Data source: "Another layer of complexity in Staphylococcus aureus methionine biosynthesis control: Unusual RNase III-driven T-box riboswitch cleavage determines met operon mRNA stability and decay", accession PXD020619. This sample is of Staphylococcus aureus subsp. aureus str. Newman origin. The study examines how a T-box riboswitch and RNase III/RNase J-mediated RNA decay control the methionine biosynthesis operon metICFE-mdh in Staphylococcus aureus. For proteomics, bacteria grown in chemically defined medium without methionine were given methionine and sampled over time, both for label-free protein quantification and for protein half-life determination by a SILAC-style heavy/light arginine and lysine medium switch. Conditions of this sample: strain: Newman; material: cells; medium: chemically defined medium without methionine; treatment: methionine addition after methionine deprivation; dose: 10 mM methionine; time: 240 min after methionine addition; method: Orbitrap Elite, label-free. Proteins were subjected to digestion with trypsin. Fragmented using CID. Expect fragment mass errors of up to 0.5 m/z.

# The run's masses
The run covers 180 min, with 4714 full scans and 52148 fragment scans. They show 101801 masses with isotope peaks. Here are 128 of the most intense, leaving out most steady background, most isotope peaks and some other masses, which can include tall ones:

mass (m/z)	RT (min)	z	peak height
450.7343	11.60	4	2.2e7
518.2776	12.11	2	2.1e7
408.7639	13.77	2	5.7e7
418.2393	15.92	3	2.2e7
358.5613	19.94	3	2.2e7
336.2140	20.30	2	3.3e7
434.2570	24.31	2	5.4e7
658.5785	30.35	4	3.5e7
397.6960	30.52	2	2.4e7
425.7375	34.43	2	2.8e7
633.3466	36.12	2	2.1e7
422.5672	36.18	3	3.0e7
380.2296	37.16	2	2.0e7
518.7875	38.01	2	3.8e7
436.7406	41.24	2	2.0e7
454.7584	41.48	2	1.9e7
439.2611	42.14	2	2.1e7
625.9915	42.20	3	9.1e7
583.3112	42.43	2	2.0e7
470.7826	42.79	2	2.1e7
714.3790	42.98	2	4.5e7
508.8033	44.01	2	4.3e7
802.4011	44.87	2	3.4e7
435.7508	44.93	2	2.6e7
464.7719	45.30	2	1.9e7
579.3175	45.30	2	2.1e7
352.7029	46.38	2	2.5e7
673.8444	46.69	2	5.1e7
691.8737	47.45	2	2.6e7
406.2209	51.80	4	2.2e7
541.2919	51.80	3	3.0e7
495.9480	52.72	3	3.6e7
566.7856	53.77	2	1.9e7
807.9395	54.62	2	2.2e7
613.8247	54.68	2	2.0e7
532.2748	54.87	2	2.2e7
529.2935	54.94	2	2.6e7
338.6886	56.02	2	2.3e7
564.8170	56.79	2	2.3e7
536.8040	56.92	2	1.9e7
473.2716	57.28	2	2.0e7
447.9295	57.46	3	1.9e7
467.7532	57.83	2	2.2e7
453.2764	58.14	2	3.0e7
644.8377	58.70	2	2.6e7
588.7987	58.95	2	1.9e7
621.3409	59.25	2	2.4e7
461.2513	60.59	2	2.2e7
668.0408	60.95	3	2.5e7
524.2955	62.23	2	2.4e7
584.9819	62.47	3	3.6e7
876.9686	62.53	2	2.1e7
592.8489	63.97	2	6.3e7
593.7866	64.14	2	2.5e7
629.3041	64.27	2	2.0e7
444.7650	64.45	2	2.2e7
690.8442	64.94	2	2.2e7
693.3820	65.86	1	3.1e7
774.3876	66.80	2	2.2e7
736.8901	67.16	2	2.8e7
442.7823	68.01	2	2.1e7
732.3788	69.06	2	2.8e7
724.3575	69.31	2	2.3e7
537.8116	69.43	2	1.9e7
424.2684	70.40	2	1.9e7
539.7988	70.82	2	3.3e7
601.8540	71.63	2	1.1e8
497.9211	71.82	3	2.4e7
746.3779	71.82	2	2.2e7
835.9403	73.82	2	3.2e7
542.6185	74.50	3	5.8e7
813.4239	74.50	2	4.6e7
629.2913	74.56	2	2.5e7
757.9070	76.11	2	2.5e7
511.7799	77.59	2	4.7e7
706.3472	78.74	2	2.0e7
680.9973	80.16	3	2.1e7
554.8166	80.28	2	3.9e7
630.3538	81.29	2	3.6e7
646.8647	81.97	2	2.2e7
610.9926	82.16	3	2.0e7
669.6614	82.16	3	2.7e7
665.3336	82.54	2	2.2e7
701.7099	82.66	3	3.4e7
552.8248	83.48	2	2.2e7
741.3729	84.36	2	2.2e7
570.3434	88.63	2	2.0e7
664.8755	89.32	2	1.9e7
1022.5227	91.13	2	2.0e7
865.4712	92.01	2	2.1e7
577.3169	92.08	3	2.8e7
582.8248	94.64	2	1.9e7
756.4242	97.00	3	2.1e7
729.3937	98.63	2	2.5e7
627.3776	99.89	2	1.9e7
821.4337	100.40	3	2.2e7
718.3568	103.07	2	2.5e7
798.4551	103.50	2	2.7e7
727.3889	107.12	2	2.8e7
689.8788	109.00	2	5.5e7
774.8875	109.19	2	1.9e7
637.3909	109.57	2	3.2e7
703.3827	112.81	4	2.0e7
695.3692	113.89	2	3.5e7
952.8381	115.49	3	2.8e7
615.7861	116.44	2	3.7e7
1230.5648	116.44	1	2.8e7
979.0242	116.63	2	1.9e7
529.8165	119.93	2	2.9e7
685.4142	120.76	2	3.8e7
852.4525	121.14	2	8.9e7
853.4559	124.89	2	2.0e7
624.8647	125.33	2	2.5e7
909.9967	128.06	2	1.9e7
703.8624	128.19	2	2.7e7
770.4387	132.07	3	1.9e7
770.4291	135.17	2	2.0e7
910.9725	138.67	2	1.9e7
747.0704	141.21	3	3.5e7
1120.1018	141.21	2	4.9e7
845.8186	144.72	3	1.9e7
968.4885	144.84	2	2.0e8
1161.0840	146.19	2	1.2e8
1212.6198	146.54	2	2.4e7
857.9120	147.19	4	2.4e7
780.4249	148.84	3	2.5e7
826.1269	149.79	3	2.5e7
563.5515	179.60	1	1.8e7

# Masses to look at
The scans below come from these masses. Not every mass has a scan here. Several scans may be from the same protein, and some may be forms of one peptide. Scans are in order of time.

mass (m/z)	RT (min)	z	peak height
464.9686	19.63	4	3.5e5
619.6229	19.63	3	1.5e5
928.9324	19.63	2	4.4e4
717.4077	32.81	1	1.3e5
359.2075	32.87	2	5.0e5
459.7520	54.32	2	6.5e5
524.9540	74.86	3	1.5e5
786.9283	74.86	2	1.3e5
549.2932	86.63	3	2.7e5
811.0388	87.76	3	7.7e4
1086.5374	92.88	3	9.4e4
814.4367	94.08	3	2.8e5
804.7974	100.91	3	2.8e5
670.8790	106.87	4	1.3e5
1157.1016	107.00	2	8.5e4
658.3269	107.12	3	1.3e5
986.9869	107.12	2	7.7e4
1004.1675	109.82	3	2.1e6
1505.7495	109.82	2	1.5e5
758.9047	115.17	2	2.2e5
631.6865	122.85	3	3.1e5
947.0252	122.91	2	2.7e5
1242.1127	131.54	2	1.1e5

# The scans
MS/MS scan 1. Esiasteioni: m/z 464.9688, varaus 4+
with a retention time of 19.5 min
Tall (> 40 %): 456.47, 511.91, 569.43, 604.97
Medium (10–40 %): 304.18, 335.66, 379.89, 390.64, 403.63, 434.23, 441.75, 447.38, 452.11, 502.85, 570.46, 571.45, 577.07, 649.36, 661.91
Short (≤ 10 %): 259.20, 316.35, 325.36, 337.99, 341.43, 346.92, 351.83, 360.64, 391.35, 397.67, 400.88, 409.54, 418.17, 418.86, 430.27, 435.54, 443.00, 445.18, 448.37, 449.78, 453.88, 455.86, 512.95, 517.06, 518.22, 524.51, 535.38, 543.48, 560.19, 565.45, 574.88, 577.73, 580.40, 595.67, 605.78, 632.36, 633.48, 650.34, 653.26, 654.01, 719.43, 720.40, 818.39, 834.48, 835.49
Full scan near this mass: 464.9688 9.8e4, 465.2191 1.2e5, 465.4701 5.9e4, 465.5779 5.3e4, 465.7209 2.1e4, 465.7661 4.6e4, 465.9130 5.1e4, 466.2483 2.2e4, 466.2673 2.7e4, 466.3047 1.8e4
Annotation: 569.43 = y9++, 604.97 = y10++, 511.91 = y8++, 447.38 = y7++, 577.07 = y15+++, 403.63 = y10+++, 390.64 = y6++, 649.36 = b6, 441.75 = y11+++, 502.85 = y8-H2O++, 304.18 = y2, 661.91 = y11++, 379.89 = y9+++, 434.23 = b4, 535.38 = b5, 650.34 = b6 iso1, 720.40 = b7, 835.49 = b8
Peptide matches: {"KTGFTNADELSHHDER": "99%"}
Protein: Amidohydrolase family protein (NWMN_2479, A0A0H3KJ04)

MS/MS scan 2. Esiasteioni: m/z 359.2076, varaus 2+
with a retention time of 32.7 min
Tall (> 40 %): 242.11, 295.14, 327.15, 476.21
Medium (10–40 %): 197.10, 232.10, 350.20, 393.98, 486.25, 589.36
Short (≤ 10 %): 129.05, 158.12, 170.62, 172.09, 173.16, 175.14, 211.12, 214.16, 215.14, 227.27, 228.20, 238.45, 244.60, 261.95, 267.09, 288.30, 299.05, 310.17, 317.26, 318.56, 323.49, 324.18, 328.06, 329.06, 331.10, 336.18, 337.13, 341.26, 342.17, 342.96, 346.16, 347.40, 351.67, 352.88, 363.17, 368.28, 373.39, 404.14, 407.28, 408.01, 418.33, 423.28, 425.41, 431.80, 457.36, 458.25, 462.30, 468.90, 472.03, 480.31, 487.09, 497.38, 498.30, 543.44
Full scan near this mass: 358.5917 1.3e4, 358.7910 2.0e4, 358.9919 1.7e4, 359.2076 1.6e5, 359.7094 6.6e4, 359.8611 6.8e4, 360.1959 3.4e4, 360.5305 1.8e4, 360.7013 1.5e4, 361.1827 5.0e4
Annotation: 295.14 = y5++, 476.21 = y4, 242.11 = b3, 350.20 = precursor-H2O++, 589.36 = y5, 232.10 = y2, 486.25 = b5, 175.14 = y1, 363.17 = y3, 346.16 = y3-NH3, 129.05 = b2, 158.12 = y1-NH3, 337.13 = b4-H2O, 487.09 = b5 iso1
Peptide matches: {"GALIMGR": "99%"}
Protein: Amidohydrolase family protein (NWMN_2479, A0A0H3KJ04)

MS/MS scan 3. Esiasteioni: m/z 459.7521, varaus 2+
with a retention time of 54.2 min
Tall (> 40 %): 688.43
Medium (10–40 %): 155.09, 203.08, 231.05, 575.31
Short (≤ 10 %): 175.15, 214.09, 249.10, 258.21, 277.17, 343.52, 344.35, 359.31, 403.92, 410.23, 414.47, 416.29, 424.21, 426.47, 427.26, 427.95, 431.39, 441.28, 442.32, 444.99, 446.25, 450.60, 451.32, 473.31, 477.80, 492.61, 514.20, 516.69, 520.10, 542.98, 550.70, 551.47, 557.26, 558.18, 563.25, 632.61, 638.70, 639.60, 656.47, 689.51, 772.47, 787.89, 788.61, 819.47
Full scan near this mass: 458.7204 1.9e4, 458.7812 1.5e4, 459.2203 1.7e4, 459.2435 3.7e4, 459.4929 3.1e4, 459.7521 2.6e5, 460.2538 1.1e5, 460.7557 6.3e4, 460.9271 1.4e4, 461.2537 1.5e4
Annotation: 688.43 = y6, 203.08 = a2, 231.05 = b2, 575.31 = y5, 819.47 = y7, 557.26 = y5-H2O, 344.35 = b3, 446.25 = y4, 410.23 = y7++, 689.51 = y6 iso1, 558.18 = y5-H2O iso1
Peptide matches: {"VMLEGLEK": "99%"}
Protein: Amidohydrolase family protein (NWMN_2479, A0A0H3KJ04)

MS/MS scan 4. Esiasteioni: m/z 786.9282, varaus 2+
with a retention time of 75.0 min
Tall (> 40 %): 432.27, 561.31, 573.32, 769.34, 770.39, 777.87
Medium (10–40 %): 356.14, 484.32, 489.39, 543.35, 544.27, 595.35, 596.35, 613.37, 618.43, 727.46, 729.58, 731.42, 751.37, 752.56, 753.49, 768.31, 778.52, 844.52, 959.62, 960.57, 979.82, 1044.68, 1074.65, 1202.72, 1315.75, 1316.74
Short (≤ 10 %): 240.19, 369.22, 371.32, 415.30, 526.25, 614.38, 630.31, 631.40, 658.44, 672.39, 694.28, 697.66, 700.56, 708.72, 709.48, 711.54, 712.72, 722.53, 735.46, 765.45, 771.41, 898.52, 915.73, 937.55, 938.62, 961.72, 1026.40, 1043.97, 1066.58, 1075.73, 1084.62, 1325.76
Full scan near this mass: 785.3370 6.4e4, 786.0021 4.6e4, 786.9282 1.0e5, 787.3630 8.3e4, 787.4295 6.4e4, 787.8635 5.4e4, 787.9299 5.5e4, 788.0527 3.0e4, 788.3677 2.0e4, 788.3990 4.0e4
Annotation: 777.87 = precursor-H2O++, 1074.65 = y9, 959.62 = y8, 1315.75 = y11, 618.43 = y5, 1202.72 = y10, 960.57 = y8 iso1, 731.42 = y6, 844.52 = y7, 489.39 = y4, 1316.74 = y11 iso1, 1066.58 = b9-H2O, 722.53 = y12++, 240.19 = b2-H2O, 937.55 = b8-H2O, 614.38 = b5, 1084.62 = b9, 371.32 = b3, 711.54 = b6-H2O, 658.44 = y11++, 1325.76 = b11, 1075.73 = y9 iso1
Peptide matches: {"EKLQDDLIELQTK": "99%"}
Protein: Carnitine transport ATP-binding protein OpuCA (NWMN_0690, A0A0H3K7J7)

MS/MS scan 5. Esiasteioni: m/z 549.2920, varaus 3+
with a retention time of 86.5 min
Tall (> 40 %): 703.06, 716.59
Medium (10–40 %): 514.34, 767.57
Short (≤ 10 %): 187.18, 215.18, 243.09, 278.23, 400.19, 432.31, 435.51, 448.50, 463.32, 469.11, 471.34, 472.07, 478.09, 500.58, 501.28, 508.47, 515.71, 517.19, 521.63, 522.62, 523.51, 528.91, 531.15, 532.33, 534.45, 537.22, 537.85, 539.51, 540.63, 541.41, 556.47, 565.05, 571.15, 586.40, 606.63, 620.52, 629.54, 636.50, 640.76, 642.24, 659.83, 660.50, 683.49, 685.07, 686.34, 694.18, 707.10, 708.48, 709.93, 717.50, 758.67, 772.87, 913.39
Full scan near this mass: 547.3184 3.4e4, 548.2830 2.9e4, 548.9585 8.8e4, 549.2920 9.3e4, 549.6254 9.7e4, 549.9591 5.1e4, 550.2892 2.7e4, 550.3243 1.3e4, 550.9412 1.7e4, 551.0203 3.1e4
Annotation: 716.59 = y12++, 215.18 = b2, 659.83 = y11++, 187.18 = a2, 586.40 = y10++
Peptide matches: {"TIIFVTHDIQEAMK": "99%"}
Protein: Carnitine transport ATP-binding protein OpuCA (NWMN_0690, A0A0H3K7J7)

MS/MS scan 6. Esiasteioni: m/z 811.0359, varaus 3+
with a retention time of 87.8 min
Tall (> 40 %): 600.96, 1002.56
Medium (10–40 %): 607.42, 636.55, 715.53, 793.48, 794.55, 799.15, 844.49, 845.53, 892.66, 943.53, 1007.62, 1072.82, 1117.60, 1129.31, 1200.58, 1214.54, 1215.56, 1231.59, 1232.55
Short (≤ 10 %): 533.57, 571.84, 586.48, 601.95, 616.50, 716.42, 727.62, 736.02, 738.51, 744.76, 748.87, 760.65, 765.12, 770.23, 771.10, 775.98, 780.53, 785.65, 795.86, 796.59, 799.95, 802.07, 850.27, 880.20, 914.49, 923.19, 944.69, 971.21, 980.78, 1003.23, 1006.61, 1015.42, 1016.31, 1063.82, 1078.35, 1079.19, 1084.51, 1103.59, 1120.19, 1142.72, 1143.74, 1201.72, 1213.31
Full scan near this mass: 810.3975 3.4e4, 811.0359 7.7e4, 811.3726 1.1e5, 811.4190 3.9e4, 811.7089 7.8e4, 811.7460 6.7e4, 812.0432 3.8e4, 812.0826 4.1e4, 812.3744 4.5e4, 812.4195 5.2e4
Annotation: 600.96 = y10++, 844.49 = y7, 1231.59 = b11, 1129.31 = b20++, 1200.58 = y10, 1072.82 = b19++, 636.55 = y11++, 943.53 = y8, 794.55 = b14++, 715.53 = y6, 845.53 = y7 iso1, 607.42 = b11-H2O++, 1232.55 = b11 iso1, 571.84 = b10-H2O++, 1103.59 = y9, 1016.31 = b18++, 944.69 = y8 iso1, 1201.72 = y10 iso1, 586.48 = y5, 616.50 = b11++, 716.42 = y6 iso1
Peptide matches: {"QFMGSHLEDDAPC[+57.0215]VEENAIIR": "99%"}
Protein: Carnitine transport ATP-binding protein OpuCA (NWMN_0690, A0A0H3K7J7)

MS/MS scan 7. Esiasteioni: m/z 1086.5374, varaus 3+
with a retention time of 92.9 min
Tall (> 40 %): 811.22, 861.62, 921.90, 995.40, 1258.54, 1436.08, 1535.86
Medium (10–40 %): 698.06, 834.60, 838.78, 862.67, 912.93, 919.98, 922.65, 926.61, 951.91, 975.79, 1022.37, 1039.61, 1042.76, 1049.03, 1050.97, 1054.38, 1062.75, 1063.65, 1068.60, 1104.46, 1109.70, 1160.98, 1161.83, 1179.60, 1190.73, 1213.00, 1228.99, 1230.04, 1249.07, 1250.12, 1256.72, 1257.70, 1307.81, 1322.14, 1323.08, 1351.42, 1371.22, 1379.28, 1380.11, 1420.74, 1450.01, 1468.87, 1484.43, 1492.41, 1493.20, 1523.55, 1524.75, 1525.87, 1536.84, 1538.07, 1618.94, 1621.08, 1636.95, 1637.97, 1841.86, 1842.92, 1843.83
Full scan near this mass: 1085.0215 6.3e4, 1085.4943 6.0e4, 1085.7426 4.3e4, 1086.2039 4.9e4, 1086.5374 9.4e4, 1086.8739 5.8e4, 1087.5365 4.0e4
Annotation: 861.62 = y15++, 811.22 = y14++, 995.40 = y26+++, 1535.86 = b13, 1436.08 = y25++, 1257.70 = y22++, 1536.84 = b13 iso1, 1379.28 = y24++, 698.06 = y12++, 1621.08 = y14, 1636.95 = b14, 912.93 = b24+++, 1039.61 = y18++, 1492.41 = y26++, 1062.75 = y9, 834.60 = y7, 1104.46 = y19++, 975.79 = y17++, 1637.97 = b14 iso1, 1420.74 = b12, 1190.73 = y10, 1618.94 = b14-H2O, 1307.81 = b11, 1160.98 = y20++, 1179.60 = b10
Peptide matches: {"IC[+57.0215]LLNEGHIEQIDTPEGFKNNPQSEFVK isolated at M+1": "98%"}
Protein: Carnitine transport ATP-binding protein OpuCA (NWMN_0690, A0A0H3K7J7)

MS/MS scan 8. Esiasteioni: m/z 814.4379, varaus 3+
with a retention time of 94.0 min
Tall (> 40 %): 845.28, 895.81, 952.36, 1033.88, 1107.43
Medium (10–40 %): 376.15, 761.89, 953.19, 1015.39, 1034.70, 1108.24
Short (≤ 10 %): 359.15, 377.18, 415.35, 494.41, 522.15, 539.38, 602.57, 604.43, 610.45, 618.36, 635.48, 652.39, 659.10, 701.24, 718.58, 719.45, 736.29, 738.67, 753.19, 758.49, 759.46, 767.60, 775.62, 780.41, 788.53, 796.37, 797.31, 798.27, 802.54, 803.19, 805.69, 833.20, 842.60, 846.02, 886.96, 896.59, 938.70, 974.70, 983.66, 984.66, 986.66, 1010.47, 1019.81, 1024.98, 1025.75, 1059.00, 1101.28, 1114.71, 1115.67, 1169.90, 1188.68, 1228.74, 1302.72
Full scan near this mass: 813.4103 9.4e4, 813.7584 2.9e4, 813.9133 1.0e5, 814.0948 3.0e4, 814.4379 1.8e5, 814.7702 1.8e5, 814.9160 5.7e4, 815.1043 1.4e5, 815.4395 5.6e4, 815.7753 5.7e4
Annotation: 1033.88 = y18++, 952.36 = y17++, 895.81 = y16++, 1107.43 = y19++, 845.28 = y15++, 376.15 = b3, 522.15 = b4-NH3, 539.38 = b4, 359.15 = b3-NH3, 652.39 = b5, 736.29 = b6-NH3, 974.70 = y8, 377.18 = b3 iso1, 659.10 = y11++
Peptide matches: {"NNFYITPSGMLTKPQFDLVKK": "99%"}
Protein: Amidohydrolase family protein (NWMN_2479, A0A0H3KJ04)

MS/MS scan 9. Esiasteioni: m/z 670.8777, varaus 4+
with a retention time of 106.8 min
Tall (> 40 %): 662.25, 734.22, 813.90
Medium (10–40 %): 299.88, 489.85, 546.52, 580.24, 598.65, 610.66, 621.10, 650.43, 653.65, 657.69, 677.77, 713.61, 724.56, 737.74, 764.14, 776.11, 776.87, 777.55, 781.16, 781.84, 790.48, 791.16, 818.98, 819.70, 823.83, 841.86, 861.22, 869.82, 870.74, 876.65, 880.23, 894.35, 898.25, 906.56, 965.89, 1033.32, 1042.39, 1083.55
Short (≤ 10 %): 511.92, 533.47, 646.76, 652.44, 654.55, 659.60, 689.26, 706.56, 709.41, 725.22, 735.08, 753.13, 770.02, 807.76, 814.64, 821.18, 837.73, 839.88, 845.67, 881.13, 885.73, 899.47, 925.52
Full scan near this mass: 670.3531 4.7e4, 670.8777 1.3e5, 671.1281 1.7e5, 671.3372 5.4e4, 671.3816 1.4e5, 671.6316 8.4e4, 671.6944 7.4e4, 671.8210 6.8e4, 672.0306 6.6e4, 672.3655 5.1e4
Annotation: 813.90 = y21+++, 734.22 = y12++, 869.82 = y15++, 818.98 = y14++, 621.10 = y10++, 546.52 = y14+++, 876.65 = y7, 489.85 = y12+++, 790.48 = y13++, 1083.55 = b10-H2O, 1042.39 = b18++, 677.77 = y11++, 713.61 = y6, 837.73 = b15-H2O++, 709.41 = b6-H2O, 814.64 = b7
Peptide matches: {"EILDKQSETGILLHNIYDLKPLK": "50%", "EILDKQSETGIILHNIYDLKPLK": "50%"}
Leucine and isoleucine cannot be told apart here.
Protein: Monooxygenase family protein (NWMN_2206, A0A0H3KID8)

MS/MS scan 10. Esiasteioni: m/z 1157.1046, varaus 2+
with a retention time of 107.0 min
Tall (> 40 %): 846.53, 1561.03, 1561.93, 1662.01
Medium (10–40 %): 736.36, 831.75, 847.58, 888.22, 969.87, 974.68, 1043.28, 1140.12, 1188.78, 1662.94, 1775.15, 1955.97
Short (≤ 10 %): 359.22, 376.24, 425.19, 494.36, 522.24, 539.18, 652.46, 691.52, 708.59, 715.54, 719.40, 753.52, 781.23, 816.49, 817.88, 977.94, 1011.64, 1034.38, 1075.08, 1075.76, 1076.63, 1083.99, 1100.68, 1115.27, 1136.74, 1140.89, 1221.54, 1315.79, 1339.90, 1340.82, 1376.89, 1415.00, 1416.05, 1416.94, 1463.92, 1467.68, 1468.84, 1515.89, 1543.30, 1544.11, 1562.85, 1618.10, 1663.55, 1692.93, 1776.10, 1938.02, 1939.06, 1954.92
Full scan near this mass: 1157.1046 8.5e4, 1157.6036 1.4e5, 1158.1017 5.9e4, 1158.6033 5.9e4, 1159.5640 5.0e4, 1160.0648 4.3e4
Against scan 8, the neutral mass is about 128.10 Da lighter. Shared peaks include that scan's b3 and b5. Moved by the same mass, divided by the ion's charge: scan 8's y8 to 846.53 (y7 here), y15++ to 781.23 (y14++ here), y16++ to 831.75 (y15++ here), y17++ to 888.22 (y16++ here), y18++ to 969.87 (y17++ here).
Annotation: 1561.03 = y14, 1561.93 = y14 iso1, 1662.01 = y15, 846.53 = y7, 1662.94 = y15 iso1, 1043.28 = y18++, 969.87 = y17++, 831.75 = y15++, 847.58 = y7 iso1, 888.22 = y16++, 1188.78 = y10, 1775.15 = y16, 974.68 = y8, 736.36 = b6-NH3, 376.24 = b3, 1776.10 = y16 iso1, 1075.76 = y9, 1463.92 = y13, 753.52 = b6, 1938.02 = b17-NH3, 522.24 = b4-NH3, 1376.89 = y12, 1339.90 = b12, 1692.93 = b15, 1076.63 = y9 iso1, 1954.92 = b17, 652.46 = b5, 781.23 = y14++, 1340.82 = b12 iso1, 1939.06 = b17-NH3 iso1, 359.22 = b3-NH3
Peptide matches: {"NNFYITPSGMLTKPQFDLVK": "99%"}
Protein: Amidohydrolase family protein (NWMN_2479, A0A0H3KJ04)

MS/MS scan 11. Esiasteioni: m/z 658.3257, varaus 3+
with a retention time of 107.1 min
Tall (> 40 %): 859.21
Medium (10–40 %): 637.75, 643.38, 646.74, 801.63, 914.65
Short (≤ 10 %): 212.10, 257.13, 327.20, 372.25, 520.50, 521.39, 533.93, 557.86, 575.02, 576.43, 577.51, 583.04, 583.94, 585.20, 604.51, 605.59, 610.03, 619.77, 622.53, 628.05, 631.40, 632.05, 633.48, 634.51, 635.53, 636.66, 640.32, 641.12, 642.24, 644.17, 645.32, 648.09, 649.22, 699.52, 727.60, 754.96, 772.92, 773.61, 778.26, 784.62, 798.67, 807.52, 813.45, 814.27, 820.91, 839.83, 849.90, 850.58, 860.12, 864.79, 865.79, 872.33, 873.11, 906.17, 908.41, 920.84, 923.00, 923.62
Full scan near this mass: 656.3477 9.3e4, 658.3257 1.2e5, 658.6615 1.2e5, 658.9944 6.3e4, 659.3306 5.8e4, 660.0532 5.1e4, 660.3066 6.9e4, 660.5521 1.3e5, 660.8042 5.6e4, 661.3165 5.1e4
Annotation: 859.21 = y14++, 801.63 = y13++, 699.52 = y11++, 923.00 = y15++, 257.13 = b2, 772.92 = y12++, 520.50 = y4
Peptide matches: {"[+57.0215]-AQDGFLDQDKYDIIFK": "85%"}
Protein: Amidohydrolase family protein (NWMN_2479, A0A0H3KJ04)

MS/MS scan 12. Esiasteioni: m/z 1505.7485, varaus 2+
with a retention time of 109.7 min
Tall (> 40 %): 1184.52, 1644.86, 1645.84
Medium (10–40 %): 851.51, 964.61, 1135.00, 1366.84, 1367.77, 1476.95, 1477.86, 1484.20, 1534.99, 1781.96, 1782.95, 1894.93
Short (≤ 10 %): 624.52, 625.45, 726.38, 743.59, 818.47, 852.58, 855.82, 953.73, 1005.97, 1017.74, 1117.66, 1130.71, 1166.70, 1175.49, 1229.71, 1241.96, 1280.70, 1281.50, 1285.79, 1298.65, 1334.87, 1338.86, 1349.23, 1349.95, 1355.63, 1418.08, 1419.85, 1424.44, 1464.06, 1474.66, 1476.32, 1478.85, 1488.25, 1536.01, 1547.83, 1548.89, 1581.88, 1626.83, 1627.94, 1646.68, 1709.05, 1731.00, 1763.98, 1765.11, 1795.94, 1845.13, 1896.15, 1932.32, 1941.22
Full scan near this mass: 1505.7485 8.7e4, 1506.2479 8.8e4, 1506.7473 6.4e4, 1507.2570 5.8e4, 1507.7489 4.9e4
Annotation: 1644.86 = y14, 1184.52 = y20++, 1645.84 = y14 iso1, 1366.84 = b12, 1135.00 = y19++, 1781.96 = y15, 1476.95 = y12, 1782.95 = y15 iso1, 964.61 = y7, 1477.86 = y12 iso1, 1894.93 = y16, 1534.99 = b14, 851.51 = y6, 1367.77 = b12 iso1, 1627.94 = y14-NH3, 1241.96 = y21++, 1355.63 = y23++, 1763.98 = y15-H2O, 1547.83 = y13, 1536.01 = b14 iso1, 743.59 = b7, 1166.70 = y9, 726.38 = b7-NH3, 1338.86 = a12, 852.58 = y6 iso1, 1419.85 = y24++, 1765.11 = y15-H2O iso1, 1548.89 = y13 iso1, 1280.70 = y10, 1731.00 = b16, 1229.71 = b11, 1626.83 = y14-H2O, 953.73 = b9, 1845.13 = b17
Peptide matches: {"TAENLDVPIYLHPAPVNSDIYQSYYK": "99%"}
Protein: Amidohydrolase family protein (NWMN_2479, A0A0H3KJ04)

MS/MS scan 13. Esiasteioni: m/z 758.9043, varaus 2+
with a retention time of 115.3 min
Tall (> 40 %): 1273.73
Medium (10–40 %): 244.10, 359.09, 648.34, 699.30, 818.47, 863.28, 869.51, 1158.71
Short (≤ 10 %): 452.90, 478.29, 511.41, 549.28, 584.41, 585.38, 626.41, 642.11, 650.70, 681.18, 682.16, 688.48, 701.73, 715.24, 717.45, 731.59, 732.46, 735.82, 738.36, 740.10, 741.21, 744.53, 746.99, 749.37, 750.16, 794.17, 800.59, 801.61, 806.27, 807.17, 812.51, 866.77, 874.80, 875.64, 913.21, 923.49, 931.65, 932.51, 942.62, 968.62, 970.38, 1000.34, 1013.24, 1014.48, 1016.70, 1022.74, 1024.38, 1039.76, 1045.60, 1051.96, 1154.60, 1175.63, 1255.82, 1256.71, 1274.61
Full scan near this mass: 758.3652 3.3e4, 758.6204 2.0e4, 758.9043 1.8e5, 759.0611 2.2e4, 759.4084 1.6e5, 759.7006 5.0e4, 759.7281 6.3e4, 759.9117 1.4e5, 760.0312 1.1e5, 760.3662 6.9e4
Annotation: 1273.73 = b12, 1158.71 = b11, 818.47 = b8, 648.34 = b6, 244.10 = y2, 699.30 = y6, 869.51 = y8, 359.09 = y3, 1045.60 = b10, 932.51 = b9, 968.62 = y9, 1274.61 = b12 iso1, 549.28 = b5, 585.38 = y5, 812.51 = y7, 1154.60 = y11, 478.29 = b4
Peptide matches: {"SFKDAVGLNLLDPQ": "99%"}
Protein: Uncharacterized protein (NWMN_0663, A0A0H3KEZ6)

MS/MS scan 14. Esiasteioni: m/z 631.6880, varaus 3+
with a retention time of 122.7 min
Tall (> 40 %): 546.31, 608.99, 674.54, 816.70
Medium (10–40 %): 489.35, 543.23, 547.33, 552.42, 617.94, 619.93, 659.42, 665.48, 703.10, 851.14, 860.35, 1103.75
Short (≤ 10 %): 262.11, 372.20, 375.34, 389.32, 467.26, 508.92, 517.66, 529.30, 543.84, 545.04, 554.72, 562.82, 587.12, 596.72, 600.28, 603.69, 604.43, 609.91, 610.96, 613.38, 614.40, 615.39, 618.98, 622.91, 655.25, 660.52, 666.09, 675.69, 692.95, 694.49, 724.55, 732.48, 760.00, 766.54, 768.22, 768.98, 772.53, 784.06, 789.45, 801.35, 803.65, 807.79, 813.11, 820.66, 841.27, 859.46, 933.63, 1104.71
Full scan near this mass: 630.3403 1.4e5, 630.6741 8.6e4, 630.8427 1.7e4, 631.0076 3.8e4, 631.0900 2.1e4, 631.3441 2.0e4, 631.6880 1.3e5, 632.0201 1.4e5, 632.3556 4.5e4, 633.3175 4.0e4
Annotation: 608.99 = b11-H2O++, 546.31 = y5, 674.54 = b12++, 816.70 = b15++, 659.42 = y6, 860.35 = b16++, 617.94 = b11++, 552.42 = b10-H2O++, 665.48 = b12-H2O++, 703.10 = b13++, 547.33 = y5 iso1, 489.35 = y4, 851.14 = b16-H2O++, 760.00 = b14++, 517.66 = b9++, 660.52 = y6 iso1, 262.11 = y2, 467.26 = b8++, 859.46 = y8, 375.34 = y3, 772.53 = y7, 933.63 = b8
Peptide matches: {"HITEPLELTSLLGNISR": "99%"}
Protein: Uncharacterized protein (NWMN_0663, A0A0H3KEZ6)

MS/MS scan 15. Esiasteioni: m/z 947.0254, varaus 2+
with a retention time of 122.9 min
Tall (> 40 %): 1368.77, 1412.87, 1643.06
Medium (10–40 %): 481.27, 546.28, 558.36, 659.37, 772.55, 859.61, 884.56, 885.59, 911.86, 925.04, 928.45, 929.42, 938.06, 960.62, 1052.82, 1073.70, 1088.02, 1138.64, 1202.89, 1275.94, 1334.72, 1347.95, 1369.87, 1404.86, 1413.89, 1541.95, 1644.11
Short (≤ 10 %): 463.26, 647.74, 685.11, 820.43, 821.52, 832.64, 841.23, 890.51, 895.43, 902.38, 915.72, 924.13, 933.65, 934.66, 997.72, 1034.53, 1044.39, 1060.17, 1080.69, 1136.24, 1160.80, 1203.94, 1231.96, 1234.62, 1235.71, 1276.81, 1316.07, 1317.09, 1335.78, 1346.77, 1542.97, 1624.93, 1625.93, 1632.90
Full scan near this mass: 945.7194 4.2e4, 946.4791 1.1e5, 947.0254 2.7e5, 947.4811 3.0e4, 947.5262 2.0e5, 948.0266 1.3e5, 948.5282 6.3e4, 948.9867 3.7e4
Same neutral mass as scan 14, in a different charge state and at about the same time. Recurring here: scan 14's b8, y5, y6, y7 and y8.
Annotation: 1412.87 = y13, 1643.06 = y15, 1413.89 = y13 iso1, 938.06 = precursor-H2O++, 1644.11 = y15 iso1, 960.62 = y9, 546.28 = y5, 1541.95 = y14, 1073.70 = y10, 1202.89 = y11, 859.61 = y8, 1404.86 = b13, 772.55 = y7, 481.27 = b4, 659.37 = y6, 1347.95 = b12, 1234.62 = b11, 933.65 = b8, 463.26 = b4-H2O, 1034.53 = b9, 1624.93 = y15-H2O, 915.72 = b8-H2O, 1203.94 = y11 iso1, 820.43 = b7, 1542.97 = y14 iso1
Peptide matches: {"HITEPLELTSLLGNISR": "99%"}
Protein: Uncharacterized protein (NWMN_0663, A0A0H3KEZ6)

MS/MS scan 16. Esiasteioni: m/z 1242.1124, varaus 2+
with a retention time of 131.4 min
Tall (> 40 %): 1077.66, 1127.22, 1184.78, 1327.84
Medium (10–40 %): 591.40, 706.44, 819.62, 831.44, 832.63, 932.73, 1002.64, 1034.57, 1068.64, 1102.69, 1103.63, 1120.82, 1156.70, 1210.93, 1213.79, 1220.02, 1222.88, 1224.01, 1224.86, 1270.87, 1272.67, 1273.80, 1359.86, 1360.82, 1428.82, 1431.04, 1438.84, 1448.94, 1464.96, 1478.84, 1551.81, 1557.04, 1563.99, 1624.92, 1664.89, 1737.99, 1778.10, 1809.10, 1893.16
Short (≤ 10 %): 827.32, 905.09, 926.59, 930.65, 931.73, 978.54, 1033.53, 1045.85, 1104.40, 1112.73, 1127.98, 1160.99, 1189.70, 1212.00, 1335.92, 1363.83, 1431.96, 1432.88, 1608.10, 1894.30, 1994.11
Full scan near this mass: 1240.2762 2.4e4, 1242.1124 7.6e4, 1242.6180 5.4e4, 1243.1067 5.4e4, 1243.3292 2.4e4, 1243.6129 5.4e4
Annotation: none
Peptide matches: none found

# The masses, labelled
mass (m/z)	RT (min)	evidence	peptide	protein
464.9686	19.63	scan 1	KTGFTNADELSHHDER	Amidohydrolase family protein (A0A0H3KJ04)
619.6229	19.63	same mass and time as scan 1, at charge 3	KTGFTNADELSHHDER	Amidohydrolase family protein (A0A0H3KJ04)
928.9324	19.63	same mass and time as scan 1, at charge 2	KTGFTNADELSHHDER	Amidohydrolase family protein (A0A0H3KJ04)
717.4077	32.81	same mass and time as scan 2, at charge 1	GALIMGR	Amidohydrolase family protein (A0A0H3KJ04)
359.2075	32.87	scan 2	GALIMGR	Amidohydrolase family protein (A0A0H3KJ04)
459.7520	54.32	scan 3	VMLEGLEK	Amidohydrolase family protein (A0A0H3KJ04)
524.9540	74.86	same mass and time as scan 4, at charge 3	EKLQDDLIELQTK	Carnitine transport ATP-binding protein OpuCA (A0A0H3K7J7)
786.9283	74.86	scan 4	EKLQDDLIELQTK	Carnitine transport ATP-binding protein OpuCA (A0A0H3K7J7)
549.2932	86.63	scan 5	TIIFVTHDIQEAMK	Carnitine transport ATP-binding protein OpuCA (A0A0H3K7J7)
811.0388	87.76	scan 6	QFMGSHLEDDAPC[+57.0215]VEENAIIR	Carnitine transport ATP-binding protein OpuCA (A0A0H3K7J7)
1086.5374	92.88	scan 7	IC[+57.0215]LLNEGHIEQIDTPEGFKNNPQSEFVK isolated at M+1	Carnitine transport ATP-binding protein OpuCA (A0A0H3K7J7)
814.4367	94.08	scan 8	NNFYITPSGMLTKPQFDLVKK	Amidohydrolase family protein (A0A0H3KJ04)
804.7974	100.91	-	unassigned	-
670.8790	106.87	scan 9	EILDKQSETGILLHNIYDLKPLK (I or L uncertain)	Monooxygenase family protein (A0A0H3KID8)
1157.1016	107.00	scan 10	NNFYITPSGMLTKPQFDLVK	Amidohydrolase family protein (A0A0H3KJ04)
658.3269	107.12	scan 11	[+57.0215]-AQDGFLDQDKYDIIFK	Amidohydrolase family protein (A0A0H3KJ04)
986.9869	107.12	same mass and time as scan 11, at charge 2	[+57.0215]-AQDGFLDQDKYDIIFK	Amidohydrolase family protein (A0A0H3KJ04)
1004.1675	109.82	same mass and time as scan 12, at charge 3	TAENLDVPIYLHPAPVNSDIYQSYYK	Amidohydrolase family protein (A0A0H3KJ04)
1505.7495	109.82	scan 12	TAENLDVPIYLHPAPVNSDIYQSYYK	Amidohydrolase family protein (A0A0H3KJ04)
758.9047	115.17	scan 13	SFKDAVGLNLLDPQ	Uncharacterized protein (A0A0H3KEZ6)
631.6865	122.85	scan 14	HITEPLELTSLLGNISR	Uncharacterized protein (A0A0H3KEZ6)
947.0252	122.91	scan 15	HITEPLELTSLLGNISR	Uncharacterized protein (A0A0H3KEZ6)
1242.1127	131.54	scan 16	unassigned	-

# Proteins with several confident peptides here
- Scans 1, 2, 3, 8, 10, 11 and 12: 7 peptides of Amidohydrolase family protein (NWMN_2479, A0A0H3KJ04). These scans cover residues 34-57, 137-185 and 263-283 of its 336 residues.
- Scans 4, 5, 6 and 7: 4 peptides of Carnitine transport ATP-binding protein OpuCA (NWMN_0690, A0A0H3K7J7). These scans cover residues 172-184, 188-201 and 206-254 of its 325 residues.
- Scans 13, 14 and 15: 2 peptides of Uncharacterized protein (NWMN_0663, A0A0H3KEZ6). These scans cover residues 63-79 and 127-140 of its 140 residues.